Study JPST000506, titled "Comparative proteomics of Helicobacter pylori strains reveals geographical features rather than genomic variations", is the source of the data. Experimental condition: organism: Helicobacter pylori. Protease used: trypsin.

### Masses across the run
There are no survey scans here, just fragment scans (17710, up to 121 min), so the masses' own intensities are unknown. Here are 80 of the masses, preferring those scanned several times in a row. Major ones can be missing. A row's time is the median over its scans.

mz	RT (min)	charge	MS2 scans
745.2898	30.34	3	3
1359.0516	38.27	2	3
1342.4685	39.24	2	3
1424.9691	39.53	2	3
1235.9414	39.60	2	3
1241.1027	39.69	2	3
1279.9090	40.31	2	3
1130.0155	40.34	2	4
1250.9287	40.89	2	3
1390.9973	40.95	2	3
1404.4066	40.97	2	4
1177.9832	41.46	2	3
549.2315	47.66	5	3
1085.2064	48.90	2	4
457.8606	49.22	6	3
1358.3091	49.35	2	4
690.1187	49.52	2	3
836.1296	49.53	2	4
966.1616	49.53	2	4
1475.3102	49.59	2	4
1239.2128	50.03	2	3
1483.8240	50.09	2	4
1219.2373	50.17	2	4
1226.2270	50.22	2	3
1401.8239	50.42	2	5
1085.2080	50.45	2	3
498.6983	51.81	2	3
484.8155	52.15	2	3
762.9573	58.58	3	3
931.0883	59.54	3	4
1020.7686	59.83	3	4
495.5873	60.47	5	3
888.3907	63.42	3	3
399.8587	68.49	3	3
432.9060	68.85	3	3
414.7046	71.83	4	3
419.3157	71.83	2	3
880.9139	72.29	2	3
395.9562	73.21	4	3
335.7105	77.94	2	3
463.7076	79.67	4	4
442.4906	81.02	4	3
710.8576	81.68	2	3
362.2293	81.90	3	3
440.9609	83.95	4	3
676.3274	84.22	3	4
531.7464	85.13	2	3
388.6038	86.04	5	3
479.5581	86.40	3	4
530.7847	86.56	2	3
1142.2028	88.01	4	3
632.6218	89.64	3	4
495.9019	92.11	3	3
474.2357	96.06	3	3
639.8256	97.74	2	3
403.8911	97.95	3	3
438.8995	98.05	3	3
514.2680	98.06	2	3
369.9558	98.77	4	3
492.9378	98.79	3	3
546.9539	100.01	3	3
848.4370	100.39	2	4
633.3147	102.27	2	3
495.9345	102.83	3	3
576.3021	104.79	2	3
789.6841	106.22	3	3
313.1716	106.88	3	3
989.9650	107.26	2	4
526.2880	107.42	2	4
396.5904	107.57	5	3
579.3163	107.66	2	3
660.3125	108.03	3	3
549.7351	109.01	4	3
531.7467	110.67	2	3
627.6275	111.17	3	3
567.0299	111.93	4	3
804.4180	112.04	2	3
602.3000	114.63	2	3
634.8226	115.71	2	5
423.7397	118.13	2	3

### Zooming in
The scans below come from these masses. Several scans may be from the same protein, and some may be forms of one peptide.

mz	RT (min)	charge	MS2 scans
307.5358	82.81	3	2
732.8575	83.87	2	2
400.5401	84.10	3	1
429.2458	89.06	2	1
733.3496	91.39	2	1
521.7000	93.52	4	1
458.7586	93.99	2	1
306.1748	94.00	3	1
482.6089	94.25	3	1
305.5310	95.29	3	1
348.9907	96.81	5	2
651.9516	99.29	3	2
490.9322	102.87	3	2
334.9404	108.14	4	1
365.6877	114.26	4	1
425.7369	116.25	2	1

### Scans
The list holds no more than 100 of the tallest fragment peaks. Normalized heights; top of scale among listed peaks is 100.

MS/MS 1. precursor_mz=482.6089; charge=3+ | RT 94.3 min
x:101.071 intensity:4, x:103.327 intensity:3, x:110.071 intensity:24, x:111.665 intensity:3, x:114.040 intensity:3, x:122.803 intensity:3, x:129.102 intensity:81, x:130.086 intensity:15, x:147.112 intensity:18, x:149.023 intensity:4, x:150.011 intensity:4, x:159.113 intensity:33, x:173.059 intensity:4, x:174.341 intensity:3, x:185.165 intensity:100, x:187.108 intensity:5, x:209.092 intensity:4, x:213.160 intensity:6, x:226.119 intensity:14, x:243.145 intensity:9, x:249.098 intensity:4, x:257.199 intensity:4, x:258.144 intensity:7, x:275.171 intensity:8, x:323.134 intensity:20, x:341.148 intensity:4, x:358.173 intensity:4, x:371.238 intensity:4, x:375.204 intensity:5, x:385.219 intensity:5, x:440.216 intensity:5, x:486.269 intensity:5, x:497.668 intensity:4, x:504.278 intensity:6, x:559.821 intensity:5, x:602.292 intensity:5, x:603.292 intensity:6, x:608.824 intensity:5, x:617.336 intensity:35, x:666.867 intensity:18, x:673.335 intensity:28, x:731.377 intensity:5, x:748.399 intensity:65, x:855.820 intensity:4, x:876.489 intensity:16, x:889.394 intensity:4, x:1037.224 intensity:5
Proposed peptide: LVDNKKPFTQQK
How sure: very high, 99%
Fragment assignments: 101.071 = immonium Q | 129.102 = y1-H2O | 130.086 = y1-NH3 | 147.112 = y1 | 185.165 = a2 | 213.160 = b2 | 243.145 = internal-NK | 257.199 = internal-KK | 258.144 = y2-NH3 | 275.171 = y2 | 358.173 = internal-DNK | 371.238 = internal-NKK | 385.219 = y3-H2O | 486.269 = y4-H2O | 504.278 = y4 | 559.821 = y9 2+ | 602.292 = internal-PFTQQ | 608.824 = y10-NH3 2+ | 617.336 = y10 2+ | 666.867 = y11 2+ | 731.377 = y6-NH3 | 748.399 = y6 | 876.489 = y7

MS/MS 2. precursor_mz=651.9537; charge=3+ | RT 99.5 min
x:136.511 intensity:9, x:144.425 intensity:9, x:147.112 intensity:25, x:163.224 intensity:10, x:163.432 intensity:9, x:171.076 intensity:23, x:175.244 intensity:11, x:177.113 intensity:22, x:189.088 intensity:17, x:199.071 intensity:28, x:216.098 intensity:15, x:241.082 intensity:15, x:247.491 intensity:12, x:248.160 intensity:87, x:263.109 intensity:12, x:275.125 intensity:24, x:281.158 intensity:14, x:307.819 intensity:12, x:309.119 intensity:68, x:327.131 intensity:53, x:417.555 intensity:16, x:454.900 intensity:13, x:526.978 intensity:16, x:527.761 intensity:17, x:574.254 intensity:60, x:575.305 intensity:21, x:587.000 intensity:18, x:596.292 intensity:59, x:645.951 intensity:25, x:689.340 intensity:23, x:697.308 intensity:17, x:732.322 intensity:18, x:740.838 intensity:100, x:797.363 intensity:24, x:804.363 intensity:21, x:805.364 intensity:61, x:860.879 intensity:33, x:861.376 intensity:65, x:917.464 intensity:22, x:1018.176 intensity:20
Proposed peptide: ESQESSDHHLDNPTETK
How sure: very high, 99%
Fragment assignments: 147.112 = y1 | 189.088 = a2 | 199.071 = b2-H2O | 216.098 = internal-SQ | 248.160 = y2 | 275.125 = internal-HH | 327.131 = b3-H2O | 527.761 = y9 2+ | 575.305 = y5 | 596.292 = y10 2+ | 645.951 = p-H2O 3+ | 689.340 = y6 | 697.308 = y12 2+ | 732.322 = y13-NH3 2+ | 740.838 = y13 2+ | 804.363 = y7 | 805.364 = y14 2+ | 860.879 = y15-NH3 2+ | 861.376 = y15-NH3 2+ isotope | 917.464 = y8

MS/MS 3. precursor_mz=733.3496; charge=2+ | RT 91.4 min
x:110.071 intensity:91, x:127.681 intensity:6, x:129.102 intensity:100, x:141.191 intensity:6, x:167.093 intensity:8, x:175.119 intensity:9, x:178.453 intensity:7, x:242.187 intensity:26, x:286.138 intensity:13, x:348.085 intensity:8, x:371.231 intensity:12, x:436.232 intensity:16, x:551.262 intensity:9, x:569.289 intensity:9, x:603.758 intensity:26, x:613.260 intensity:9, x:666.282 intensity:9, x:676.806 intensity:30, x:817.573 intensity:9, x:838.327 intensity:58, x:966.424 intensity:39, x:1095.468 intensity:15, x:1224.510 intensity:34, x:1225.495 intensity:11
Proposed peptide: LKEEKGDN[Deamidated]DNFR
How sure: very high, 98%
Fragment assignments: 175.119 = y1 | 242.187 = b2 | 371.231 = b3 | 436.232 = y3 | 551.262 = y4 | 603.758 = y10-H2O 2+ | 666.282 = y5 | 676.806 = y11 2+ | 838.327 = y7 | 966.424 = y8 | 1095.468 = y9 | 1224.510 = y10

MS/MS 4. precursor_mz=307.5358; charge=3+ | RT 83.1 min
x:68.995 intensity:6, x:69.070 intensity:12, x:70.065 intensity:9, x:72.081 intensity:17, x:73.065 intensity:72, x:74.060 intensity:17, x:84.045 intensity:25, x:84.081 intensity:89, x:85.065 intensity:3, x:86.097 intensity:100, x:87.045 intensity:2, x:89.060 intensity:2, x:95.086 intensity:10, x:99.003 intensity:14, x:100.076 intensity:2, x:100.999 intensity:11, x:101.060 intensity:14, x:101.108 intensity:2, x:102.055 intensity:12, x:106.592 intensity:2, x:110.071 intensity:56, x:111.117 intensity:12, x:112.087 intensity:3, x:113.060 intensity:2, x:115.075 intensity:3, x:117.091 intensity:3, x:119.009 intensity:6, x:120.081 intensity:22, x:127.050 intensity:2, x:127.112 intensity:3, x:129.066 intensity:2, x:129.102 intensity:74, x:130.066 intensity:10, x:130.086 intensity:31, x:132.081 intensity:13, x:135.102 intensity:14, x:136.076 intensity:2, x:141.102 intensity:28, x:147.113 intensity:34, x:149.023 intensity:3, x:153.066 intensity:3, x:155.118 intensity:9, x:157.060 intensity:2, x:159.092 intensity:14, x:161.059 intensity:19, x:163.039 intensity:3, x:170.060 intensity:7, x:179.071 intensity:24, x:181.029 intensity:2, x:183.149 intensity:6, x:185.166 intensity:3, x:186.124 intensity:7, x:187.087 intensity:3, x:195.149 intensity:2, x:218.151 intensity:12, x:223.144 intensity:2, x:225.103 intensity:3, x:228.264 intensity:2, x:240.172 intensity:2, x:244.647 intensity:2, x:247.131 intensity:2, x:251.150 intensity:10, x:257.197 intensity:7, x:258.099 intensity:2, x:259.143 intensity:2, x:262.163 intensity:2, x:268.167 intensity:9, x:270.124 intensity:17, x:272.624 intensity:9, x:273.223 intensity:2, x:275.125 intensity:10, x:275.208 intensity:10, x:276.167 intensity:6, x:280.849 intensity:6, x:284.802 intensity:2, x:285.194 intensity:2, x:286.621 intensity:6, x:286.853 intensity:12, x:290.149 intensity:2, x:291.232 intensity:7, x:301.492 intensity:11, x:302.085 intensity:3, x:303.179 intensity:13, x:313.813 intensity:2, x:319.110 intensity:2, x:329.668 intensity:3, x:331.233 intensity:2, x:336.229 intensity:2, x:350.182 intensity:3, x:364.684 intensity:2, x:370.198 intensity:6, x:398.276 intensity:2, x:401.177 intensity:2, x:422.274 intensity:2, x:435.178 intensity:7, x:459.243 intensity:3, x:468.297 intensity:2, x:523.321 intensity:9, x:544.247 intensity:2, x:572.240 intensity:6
Proposed peptide: K[Carbamidomethyl]VITFKK
How sure: very low, 30%
Competing matches: [Carbamidomethyl]-KVITFKK [very low, 20%]
Too few site-determining ions to place the modification firmly.
Fragment assignments under the best match: 72.081 = immonium V | 74.060 = y1 2+ | 84.081 = immonium K-NH3 | 86.097 = immonium L/I | 101.108 = immonium K | 120.081 = immonium F | 129.102 = y1-H2O | 130.086 = y1-NH3 | 147.113 = y1 | 257.197 = a2 | 262.163 = y4 2+ | 268.167 = b2-NH3 | 275.208 = y2 | 285.194 = b2 | 398.276 = b3 | 422.274 = y3 | 523.321 = y4

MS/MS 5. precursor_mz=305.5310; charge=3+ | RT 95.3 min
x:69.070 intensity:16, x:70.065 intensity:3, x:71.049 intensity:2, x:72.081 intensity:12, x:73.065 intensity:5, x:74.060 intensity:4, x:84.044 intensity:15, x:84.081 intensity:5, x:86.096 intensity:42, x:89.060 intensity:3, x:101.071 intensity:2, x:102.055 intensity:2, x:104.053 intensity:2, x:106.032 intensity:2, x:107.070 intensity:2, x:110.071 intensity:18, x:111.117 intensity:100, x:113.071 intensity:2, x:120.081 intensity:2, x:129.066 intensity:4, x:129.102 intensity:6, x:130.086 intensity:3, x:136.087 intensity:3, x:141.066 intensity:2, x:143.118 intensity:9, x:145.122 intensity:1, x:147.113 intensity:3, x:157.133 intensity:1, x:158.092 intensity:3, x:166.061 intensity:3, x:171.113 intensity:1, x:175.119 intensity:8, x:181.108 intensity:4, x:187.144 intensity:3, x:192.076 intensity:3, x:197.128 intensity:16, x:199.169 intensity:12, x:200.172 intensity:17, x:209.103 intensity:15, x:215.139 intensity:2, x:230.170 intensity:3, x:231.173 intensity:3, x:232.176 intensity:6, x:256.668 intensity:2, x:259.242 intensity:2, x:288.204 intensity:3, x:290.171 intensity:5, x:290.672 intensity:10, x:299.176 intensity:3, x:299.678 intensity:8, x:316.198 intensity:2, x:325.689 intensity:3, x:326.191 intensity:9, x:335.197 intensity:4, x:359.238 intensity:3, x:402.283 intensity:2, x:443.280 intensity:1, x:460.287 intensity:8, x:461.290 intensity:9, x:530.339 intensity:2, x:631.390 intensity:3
Proposed peptide: AVLTQVKR
How sure: moderate, 75%
Fragment assignments: 72.081 = immonium V | 74.060 = immonium T | 84.044 = immonium Q-NH3 | 84.081 = immonium K-NH3 | 86.096 = immonium L/I | 101.071 = immonium Q | 143.118 = a2 | 158.092 = y1-NH3 | 171.113 = b2 | 175.119 = y1 | 316.198 = y5 2+ | 402.283 = y3 | 530.339 = y4 | 631.390 = y5

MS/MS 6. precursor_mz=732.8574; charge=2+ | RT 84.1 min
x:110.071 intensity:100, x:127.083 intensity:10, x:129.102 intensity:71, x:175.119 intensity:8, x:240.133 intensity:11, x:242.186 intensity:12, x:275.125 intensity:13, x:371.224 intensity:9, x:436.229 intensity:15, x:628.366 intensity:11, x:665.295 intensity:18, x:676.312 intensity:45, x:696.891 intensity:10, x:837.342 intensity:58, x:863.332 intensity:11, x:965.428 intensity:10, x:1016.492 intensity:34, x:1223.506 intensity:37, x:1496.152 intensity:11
Against scan 3, this peptide measures about 0.98 Da lighter. Recurring here: that scan's b2, b3, y1 and y3. Shifted by that mass, divided by the ion's charge: scan 3's y5 to 665.295, y7 to 837.342, y8 to 965.428, y10 to 1223.506, y11 2+ to 676.312.
Proposed peptide: LKEEKGDNDNFR
How sure: very high, 99%
Fragment assignments: 175.119 = y1 | 242.186 = b2 | 371.224 = b3 | 436.229 = y3 | 628.366 = b5 | 665.295 = y5 | 676.312 = y11 2+ | 837.342 = y7 | 965.428 = y8 | 1223.506 = y10

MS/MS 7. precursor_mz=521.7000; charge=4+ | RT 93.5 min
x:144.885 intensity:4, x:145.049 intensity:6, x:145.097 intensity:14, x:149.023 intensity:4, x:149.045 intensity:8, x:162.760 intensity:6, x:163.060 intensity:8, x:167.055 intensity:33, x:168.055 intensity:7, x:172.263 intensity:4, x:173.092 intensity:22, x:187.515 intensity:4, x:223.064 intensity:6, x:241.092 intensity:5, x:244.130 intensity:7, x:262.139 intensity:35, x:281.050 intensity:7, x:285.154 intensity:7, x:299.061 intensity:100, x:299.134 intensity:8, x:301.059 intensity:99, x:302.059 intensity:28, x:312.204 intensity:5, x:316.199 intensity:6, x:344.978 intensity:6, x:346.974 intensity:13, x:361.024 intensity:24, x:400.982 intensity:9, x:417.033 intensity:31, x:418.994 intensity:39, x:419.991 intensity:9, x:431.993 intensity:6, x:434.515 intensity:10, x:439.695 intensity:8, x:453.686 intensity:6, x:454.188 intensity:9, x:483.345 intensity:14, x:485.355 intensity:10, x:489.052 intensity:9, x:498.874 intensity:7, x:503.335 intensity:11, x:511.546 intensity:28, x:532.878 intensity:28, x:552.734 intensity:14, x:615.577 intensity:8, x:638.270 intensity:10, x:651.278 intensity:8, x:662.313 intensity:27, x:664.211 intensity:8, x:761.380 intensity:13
Proposed peptide: unidentified

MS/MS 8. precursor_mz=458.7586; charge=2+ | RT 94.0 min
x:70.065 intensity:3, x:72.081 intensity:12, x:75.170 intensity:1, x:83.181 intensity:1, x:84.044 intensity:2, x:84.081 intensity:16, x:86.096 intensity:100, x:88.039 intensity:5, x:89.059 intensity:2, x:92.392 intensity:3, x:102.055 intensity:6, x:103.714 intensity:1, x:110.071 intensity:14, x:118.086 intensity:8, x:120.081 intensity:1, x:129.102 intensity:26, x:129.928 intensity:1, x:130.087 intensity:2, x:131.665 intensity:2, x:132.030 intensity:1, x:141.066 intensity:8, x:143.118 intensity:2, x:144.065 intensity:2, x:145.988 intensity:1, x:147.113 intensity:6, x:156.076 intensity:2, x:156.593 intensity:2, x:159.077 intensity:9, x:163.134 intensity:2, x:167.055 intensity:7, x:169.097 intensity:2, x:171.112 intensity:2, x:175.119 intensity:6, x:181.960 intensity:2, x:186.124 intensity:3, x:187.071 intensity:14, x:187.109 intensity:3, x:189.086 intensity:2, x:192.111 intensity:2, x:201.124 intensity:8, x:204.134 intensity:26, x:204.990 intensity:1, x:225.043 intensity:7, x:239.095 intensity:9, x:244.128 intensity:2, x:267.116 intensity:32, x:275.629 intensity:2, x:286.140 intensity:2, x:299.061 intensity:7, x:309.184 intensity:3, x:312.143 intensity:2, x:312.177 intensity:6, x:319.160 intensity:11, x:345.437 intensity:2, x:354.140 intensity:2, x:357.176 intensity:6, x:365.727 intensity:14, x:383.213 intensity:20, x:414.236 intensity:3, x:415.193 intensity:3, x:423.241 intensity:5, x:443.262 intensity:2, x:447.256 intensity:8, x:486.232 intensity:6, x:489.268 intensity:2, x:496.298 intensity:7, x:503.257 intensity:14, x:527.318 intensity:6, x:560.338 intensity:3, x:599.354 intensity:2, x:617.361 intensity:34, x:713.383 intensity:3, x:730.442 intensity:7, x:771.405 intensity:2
Proposed peptide: ADIGIKDGK
How sure: very high, 99%
Fragment assignments: 84.081 = immonium K-NH3 | 86.096 = immonium L/I | 88.039 = immonium D | 129.102 = y1-H2O | 130.087 = y1-NH3 | 143.118 = internal-IG-CO | 147.113 = y1 | 159.077 = a2 | 171.112 = internal-IG | 186.124 = y2-H2O | 187.071 = b2 | 187.109 = y2-NH3 | 204.134 = y2 | 244.128 = internal-KD | 286.140 = internal-DIG | 309.184 = y6 2+ | 319.160 = y3 | 357.176 = b4 | 365.727 = y7 2+ | 414.236 = y8-H2O 2+ | 423.241 = y8 2+ | 447.256 = y4 | 560.338 = y5 | 599.354 = y6-H2O | 617.361 = y6 | 713.383 = b7 | 730.442 = y7

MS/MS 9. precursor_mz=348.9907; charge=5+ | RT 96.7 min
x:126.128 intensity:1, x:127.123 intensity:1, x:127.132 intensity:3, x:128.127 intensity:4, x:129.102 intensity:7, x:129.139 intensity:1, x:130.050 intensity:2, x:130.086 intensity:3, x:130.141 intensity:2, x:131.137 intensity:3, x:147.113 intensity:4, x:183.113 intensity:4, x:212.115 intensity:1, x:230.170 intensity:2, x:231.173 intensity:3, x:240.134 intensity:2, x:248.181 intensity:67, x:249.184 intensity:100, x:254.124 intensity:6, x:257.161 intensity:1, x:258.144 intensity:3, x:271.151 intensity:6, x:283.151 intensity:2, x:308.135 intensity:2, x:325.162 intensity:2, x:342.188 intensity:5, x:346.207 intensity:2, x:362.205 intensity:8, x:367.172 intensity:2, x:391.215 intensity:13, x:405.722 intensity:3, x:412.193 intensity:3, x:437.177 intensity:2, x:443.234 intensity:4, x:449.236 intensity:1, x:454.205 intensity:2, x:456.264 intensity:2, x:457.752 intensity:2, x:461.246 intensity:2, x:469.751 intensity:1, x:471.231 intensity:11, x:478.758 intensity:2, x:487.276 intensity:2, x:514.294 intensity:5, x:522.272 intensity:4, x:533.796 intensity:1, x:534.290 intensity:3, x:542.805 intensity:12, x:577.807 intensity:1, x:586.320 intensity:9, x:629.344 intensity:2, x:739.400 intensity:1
Proposed peptide: NRAEVSGGGRKPWAQK
How sure: very high, 99%
Fragment assignments: 129.102 = y1-H2O | 130.086 = y1-NH3 | 147.113 = y1 | 254.124 = b2-NH3 | 257.161 = y2-H2O | 258.144 = y2-NH3 | 271.151 = b2 | 325.162 = b3-NH3 | 342.188 = b3 | 346.207 = y3 | 362.205 = y10 3+ | 391.215 = y11 3+ | 443.234 = a4 | 454.205 = b4-NH3 | 471.231 = b4 | 514.294 = y9 2+ | 534.290 = y10-NH3 2+ | 542.805 = y10 2+ | 577.807 = y11-NH3 2+ | 586.320 = y11 2+ | 629.344 = y5

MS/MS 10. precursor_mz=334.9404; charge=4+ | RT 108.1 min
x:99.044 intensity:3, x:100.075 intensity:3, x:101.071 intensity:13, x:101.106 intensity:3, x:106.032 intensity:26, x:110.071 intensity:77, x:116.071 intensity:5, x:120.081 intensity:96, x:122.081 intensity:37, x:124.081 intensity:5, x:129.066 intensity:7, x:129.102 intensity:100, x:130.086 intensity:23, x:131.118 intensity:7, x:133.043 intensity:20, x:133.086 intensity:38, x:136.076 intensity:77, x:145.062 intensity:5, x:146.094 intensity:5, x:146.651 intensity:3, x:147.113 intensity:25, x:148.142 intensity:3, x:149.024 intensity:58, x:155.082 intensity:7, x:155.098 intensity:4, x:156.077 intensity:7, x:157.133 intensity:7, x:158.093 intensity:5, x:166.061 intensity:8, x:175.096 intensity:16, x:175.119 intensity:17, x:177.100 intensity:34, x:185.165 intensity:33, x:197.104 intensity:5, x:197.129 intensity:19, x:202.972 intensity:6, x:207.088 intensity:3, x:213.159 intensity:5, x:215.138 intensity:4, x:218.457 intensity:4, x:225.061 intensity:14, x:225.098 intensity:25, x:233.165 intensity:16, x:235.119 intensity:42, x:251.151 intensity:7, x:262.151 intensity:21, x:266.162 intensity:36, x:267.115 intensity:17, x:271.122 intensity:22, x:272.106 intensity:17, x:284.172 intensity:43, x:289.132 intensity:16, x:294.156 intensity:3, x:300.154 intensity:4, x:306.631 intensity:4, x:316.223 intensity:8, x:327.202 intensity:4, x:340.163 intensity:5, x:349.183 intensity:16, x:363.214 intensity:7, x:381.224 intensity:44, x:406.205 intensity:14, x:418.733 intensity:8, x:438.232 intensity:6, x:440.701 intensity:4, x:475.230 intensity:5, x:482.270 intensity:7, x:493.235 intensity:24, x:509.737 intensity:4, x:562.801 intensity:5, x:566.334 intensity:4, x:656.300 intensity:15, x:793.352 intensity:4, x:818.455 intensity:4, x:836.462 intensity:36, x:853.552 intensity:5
Proposed peptide: VLC[Carbamidomethyl]KPGSITPHK
How sure: very high, 99%
Fragment assignments: 101.106 = immonium K | 110.071 = immonium H | 129.102 = y1-H2O | 130.086 = y1-NH3 | 133.043 = immonium C(cam) | 147.113 = y1 | 185.165 = a2 | 213.159 = b2 | 266.162 = y2-H2O | 284.172 = y2 | 363.214 = y3-H2O | 381.224 = y3 | 418.733 = y8 2+ | 482.270 = y4 | 562.801 = y10 2+ | 818.455 = y8-H2O | 836.462 = y8

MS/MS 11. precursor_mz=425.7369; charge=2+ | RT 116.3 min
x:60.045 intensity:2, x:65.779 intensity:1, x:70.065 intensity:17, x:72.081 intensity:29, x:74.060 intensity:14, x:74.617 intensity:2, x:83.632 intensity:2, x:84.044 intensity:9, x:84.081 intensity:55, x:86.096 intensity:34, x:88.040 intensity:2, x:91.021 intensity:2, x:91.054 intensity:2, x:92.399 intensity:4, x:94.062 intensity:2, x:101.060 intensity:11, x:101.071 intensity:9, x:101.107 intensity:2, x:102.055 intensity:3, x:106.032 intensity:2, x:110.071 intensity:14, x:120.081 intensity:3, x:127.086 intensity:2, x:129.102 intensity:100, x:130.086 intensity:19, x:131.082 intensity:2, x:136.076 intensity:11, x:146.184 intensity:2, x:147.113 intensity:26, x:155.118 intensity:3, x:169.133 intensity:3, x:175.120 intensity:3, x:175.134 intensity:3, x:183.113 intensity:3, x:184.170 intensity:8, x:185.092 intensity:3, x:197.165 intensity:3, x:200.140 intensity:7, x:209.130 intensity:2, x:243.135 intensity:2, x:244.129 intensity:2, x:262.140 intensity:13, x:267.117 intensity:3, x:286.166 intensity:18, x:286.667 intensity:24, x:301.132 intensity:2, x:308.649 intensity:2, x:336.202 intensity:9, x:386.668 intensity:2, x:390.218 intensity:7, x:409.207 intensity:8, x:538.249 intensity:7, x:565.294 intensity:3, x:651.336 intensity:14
Proposed peptide: AKIEFDK
How sure: very high, 98%
Fragment assignments: 84.044 = immonium E-H2O | 84.081 = immonium K-NH3 | 86.096 = immonium L/I | 88.040 = immonium D | 101.107 = immonium K | 102.055 = immonium E | 120.081 = immonium F | 129.102 = y1-H2O | 130.086 = y1-NH3 | 147.113 = y1 | 183.113 = b2-NH3 | 200.140 = b2 | 244.129 = y2-H2O | 262.140 = y2 | 286.166 = b5-H2O 2+ | 390.218 = y6 2+ | 409.207 = y3 | 538.249 = y4 | 651.336 = y5

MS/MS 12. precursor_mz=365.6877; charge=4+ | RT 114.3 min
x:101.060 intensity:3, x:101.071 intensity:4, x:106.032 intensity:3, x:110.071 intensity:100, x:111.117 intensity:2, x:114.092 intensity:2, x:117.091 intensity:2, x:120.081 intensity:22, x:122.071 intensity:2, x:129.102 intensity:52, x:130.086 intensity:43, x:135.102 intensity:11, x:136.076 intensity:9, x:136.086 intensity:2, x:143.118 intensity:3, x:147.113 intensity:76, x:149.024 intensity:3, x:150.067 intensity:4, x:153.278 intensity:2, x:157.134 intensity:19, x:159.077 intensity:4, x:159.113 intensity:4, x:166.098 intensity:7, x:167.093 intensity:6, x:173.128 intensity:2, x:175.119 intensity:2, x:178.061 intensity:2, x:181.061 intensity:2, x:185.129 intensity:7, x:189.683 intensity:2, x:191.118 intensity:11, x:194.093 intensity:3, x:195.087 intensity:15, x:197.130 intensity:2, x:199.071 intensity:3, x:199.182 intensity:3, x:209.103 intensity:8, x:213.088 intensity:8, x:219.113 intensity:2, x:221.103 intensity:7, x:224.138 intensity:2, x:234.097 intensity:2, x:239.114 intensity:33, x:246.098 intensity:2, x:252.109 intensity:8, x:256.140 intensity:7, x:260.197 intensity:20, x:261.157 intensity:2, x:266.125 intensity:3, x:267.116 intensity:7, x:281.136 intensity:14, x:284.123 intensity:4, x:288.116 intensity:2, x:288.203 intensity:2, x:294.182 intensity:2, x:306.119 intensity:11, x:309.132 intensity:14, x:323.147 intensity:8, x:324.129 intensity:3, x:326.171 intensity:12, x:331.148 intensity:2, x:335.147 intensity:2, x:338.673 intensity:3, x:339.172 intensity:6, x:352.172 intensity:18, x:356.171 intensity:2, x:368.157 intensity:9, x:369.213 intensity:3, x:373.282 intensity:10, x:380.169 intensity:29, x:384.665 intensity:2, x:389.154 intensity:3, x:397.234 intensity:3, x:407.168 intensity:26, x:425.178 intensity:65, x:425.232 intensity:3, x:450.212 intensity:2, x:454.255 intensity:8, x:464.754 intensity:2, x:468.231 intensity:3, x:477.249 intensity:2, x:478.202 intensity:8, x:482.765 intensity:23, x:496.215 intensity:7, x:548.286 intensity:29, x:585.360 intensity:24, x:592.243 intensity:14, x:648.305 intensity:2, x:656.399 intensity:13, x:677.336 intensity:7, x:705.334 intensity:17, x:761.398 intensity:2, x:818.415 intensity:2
Proposed peptide: HTEGAGGGHAPDIIK
How sure: very high, 99%
Fragment assignments: 110.071 = immonium H | 129.102 = y1-H2O | 130.086 = y1-NH3 | 147.113 = y1 | 167.093 = internal-GH-CO | 195.087 = internal-GH | 209.103 = internal-HA | 213.088 = internal-PD | 221.103 = b2-H2O | 239.114 = b2 | 252.109 = internal-GGH | 260.197 = y2 | 266.125 = internal-GHA | 284.123 = internal-APD | 309.132 = internal-GGGH | 323.147 = internal-GGHA | 326.171 = internal-PDI | 368.157 = b3 | 373.282 = y3 | 397.234 = y7 2+ | 407.168 = b4-H2O | 425.178 = b4 | 454.255 = y9 2+ | 478.202 = b5-H2O | 482.765 = y10 2+ | 496.215 = b5 | 585.360 = y5 | 592.243 = b7-H2O | 648.305 = b14-H2O 2+ | 656.399 = y6

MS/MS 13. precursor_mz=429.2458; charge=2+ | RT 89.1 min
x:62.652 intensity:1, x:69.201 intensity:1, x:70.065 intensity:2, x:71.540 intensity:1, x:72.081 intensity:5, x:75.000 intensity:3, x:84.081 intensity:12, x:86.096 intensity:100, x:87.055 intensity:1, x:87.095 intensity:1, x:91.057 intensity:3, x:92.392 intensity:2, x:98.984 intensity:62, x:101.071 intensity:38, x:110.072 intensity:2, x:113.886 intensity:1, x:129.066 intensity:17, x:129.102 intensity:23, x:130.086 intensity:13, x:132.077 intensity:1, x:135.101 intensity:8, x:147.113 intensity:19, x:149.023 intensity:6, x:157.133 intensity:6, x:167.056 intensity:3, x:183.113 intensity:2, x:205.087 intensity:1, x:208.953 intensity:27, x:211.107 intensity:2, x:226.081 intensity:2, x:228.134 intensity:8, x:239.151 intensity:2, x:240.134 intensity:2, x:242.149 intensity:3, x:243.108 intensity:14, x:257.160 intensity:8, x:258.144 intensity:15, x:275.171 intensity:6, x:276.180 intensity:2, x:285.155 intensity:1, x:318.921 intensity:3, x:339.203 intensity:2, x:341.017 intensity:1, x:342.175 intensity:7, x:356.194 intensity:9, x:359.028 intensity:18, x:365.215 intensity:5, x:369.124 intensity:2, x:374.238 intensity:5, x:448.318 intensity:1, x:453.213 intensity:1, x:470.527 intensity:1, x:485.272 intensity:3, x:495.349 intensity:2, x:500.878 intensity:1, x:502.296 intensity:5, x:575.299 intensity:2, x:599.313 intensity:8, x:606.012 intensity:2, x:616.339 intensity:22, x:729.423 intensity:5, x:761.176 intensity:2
Proposed peptide: QNLQINK
How sure: high, 90%
Fragment assignments: 84.081 = immonium K-NH3 | 86.096 = immonium L/I | 87.055 = immonium N | 101.071 = a1 | 129.102 = y1-H2O | 130.086 = y1-NH3 | 147.113 = y1 | 226.081 = b2-NH3 | 228.134 = internal-NL | 242.149 = internal-LQ | 243.108 = b2 | 356.194 = b3 | 365.215 = y6 2+ | 374.238 = y3 | 485.272 = y4-NH3 | 502.296 = y4 | 729.423 = y6

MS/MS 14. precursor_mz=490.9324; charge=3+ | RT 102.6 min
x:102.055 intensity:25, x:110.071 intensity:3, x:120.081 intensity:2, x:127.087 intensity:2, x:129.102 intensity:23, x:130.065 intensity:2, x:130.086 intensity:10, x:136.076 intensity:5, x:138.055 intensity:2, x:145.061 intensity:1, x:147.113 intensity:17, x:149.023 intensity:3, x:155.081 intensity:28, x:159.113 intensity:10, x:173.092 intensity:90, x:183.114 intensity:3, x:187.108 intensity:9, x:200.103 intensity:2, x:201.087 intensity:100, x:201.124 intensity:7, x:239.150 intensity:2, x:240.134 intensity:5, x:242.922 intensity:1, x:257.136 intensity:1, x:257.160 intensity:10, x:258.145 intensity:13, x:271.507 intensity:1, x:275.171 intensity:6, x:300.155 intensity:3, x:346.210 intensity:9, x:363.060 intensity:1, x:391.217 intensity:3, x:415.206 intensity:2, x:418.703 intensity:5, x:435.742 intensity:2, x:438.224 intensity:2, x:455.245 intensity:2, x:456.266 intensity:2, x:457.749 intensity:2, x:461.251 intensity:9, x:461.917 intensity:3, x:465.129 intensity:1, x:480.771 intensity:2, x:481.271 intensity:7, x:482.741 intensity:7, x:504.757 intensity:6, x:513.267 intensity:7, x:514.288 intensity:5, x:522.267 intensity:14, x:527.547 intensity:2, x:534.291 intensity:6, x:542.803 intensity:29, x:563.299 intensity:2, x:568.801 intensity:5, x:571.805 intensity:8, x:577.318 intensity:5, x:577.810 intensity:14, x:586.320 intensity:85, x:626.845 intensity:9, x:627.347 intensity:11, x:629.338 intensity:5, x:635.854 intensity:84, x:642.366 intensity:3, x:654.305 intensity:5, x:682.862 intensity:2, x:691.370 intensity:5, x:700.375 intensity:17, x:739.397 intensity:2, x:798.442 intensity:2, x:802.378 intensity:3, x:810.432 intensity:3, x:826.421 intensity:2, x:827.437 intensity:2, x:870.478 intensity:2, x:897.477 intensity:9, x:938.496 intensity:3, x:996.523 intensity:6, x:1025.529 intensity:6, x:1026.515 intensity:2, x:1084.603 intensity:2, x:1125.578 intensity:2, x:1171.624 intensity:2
Against scan 9, the neutral mass is about 270.14 Da lighter. Recurring here: that scan's y1, y3, y5, y9 2+, y10 2+, y11 2+ and y11 3+. Shifted by that mass: scan 9's b4 to 201.087 (b2 here).
Proposed peptide: AEVSGGGRKPWAQK
How sure: very high, 99%
Fragment assignments: 102.055 = immonium E | 129.102 = y1-H2O | 130.086 = y1-NH3 | 145.061 = internal-SG | 147.113 = y1 | 159.113 = internal-VS-CO | 173.092 = a2 | 187.108 = internal-VS | 200.103 = internal-AQ | 201.087 = b2 | 257.160 = y2-H2O | 258.145 = y2-NH3 | 275.171 = y2 | 300.155 = b3 | 346.210 = y3 | 391.217 = y11 3+ | 461.251 = b10-H2O 2+ | 514.288 = y9 2+ | 534.291 = y10-NH3 2+ | 542.803 = y10 2+ | 577.318 = y11-H2O 2+ | 577.810 = y11-NH3 2+ | 586.320 = y11 2+ | 626.845 = y12-H2O 2+ | 627.347 = y12-NH3 2+ | 629.338 = y5 | 635.854 = y12 2+ | 691.370 = y13-H2O 2+ | 700.375 = y13 2+ | 1084.603 = y10 | 1125.578 = b11 | 1171.624 = y11

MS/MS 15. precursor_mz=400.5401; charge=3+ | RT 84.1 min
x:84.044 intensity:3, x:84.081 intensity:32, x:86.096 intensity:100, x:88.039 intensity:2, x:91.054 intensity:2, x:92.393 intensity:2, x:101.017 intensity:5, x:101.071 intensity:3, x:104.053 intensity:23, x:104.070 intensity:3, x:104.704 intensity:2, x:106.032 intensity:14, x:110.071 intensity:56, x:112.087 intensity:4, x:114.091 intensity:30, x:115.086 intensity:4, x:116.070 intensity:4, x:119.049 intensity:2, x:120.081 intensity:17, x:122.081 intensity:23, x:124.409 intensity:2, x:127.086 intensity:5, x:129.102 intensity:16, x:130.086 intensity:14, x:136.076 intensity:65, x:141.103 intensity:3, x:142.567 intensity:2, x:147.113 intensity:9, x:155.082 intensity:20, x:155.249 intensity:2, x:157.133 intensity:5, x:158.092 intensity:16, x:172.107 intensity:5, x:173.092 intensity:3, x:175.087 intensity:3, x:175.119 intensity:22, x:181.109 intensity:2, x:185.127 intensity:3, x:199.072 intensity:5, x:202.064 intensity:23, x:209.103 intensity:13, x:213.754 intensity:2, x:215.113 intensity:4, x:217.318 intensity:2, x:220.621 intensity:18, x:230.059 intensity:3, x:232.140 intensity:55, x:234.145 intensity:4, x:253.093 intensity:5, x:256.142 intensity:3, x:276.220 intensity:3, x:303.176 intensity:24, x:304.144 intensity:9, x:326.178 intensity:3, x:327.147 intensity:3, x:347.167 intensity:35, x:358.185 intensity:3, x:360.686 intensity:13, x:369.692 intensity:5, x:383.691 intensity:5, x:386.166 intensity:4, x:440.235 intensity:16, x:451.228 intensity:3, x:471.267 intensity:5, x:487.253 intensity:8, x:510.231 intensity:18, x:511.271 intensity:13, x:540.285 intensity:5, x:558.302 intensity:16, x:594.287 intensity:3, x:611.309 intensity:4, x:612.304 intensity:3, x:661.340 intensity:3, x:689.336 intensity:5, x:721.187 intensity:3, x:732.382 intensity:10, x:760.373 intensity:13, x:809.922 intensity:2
Proposed peptide: [Carbamidomethyl]-RGSISMAHAGR
How sure: very low, 35%
Competing matches: [Carbamidomethyl]-RGSLSMAHAGR [very low, 35%]
These differ only by I and L, which have the same mass.
Fragment assignments under the best match: 86.096 = immonium L/I | 104.053 = immonium M | 110.071 = immonium H | 112.087 = immonium R-NH3 | 158.092 = y1-NH3 | 175.119 = y1 | 181.109 = internal-AH-CO | 209.103 = internal-AH | 215.113 = y2-NH3 | 220.621 = y4 2+ | 232.140 = y2 | 256.142 = y5 2+ | 303.176 = y3 | 358.185 = b3 | 440.235 = y4 | 471.267 = b4 | 511.271 = y5 | 540.285 = b5-H2O | 558.302 = b5 | 661.340 = a6 | 689.336 = b6 | 732.382 = a7 | 760.373 = b7

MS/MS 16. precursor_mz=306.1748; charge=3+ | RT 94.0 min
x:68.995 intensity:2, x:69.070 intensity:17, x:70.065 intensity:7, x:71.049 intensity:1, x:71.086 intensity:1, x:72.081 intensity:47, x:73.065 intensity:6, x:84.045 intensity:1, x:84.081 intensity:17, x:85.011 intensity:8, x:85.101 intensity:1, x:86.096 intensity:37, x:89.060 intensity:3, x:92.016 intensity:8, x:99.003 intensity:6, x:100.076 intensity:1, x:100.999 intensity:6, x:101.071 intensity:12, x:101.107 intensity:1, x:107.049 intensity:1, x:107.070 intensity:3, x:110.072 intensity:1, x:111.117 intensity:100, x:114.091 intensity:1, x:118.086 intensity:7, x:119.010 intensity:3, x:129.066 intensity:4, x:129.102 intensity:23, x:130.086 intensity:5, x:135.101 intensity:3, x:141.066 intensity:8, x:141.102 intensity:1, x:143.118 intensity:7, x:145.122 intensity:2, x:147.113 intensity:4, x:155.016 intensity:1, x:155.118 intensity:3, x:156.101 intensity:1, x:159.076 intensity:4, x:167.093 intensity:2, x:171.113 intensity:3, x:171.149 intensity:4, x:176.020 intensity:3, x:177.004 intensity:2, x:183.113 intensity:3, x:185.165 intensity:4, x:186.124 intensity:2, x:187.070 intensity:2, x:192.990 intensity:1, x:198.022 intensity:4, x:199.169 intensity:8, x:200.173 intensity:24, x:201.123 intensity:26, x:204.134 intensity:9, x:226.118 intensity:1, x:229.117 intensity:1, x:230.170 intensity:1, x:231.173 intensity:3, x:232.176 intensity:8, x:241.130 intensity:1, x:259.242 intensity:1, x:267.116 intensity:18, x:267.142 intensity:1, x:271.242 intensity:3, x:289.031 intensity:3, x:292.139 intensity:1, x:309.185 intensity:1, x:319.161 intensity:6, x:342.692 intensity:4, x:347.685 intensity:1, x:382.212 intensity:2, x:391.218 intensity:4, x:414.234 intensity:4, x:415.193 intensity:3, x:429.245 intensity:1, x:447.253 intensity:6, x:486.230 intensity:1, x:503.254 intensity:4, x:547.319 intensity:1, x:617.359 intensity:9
Same neutral mass as scan 8, in a different charge state and at about the same time. The peaks in common include that scan's b2, y1, y2, y3, y4, y6 and y6 2+.
Proposed peptide: ADIGIKDGK
How sure: very high, 99%
Fragment assignments: 84.081 = immonium K-NH3 | 86.096 = immonium L/I | 101.107 = immonium K | 129.102 = y1-H2O | 130.086 = y1-NH3 | 147.113 = y1 | 159.076 = a2 | 186.124 = y2-H2O | 187.070 = b2 | 204.134 = y2 | 309.185 = y6 2+ | 319.161 = y3 | 414.234 = y8-H2O 2+ | 429.245 = y4-H2O | 447.253 = y4 | 617.359 = y6

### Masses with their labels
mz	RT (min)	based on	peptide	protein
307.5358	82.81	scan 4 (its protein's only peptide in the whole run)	K[Carbamidomethyl]VITFKK (only a guess)	rplU, if the peptide is right (rests on one peptide)
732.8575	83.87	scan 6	LKEEKGDNDNFR	ureB
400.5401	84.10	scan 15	[Carbamidomethyl]-RGSISMAHAGR (only a guess)	ppiA, if the peptide is right
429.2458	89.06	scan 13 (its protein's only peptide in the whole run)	QNLQINK	Uncharacterized protein (A0A060PR55) (rests on one peptide)
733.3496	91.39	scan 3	LKEEKGDN[Deamidated]DNFR	ureB
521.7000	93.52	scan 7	unlabelled	-
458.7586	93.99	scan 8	ADIGIKDGK	ureB
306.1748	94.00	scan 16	ADIGIKDGK	ureB
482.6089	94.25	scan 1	LVDNKKPFTQQK	a variant or close relative of cag7
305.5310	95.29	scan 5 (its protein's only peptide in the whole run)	AVLTQVKR (uncertain)	nusA, if the peptide is right (rests on one peptide)
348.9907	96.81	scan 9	NRAEVSGGGRKPWAQK	rplD
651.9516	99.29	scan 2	ESQESSDHHLDNPTETK	a variant or close relative of cag7
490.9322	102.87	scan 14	AEVSGGGRKPWAQK	rplD
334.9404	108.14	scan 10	VLC[Carbamidomethyl]KPGSITPHK	tuf
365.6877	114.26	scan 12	HTEGAGGGHAPDIIK	ureB
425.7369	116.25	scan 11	AKIEFDK	Tetratricopeptide repeat protein (A0AB74KSG5)

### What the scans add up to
- Scans 1 and 2: 2 peptides of Cag pathogenicity island protein 7 (cag7, A0A2Z5VER1) or of its close relatives.
- Scans 3, 6, 8, 12 and 16: 3 peptides of Urease subunit beta (ureB, P69996). These scans cover residues 84-92, 274-288 and 390-401 of its 569 residues.
- Scans 9 and 14: 2 peptides of Large ribosomal subunit protein uL4 (rplD, P56032). These scans cover residues 51-66 of its 215 residues.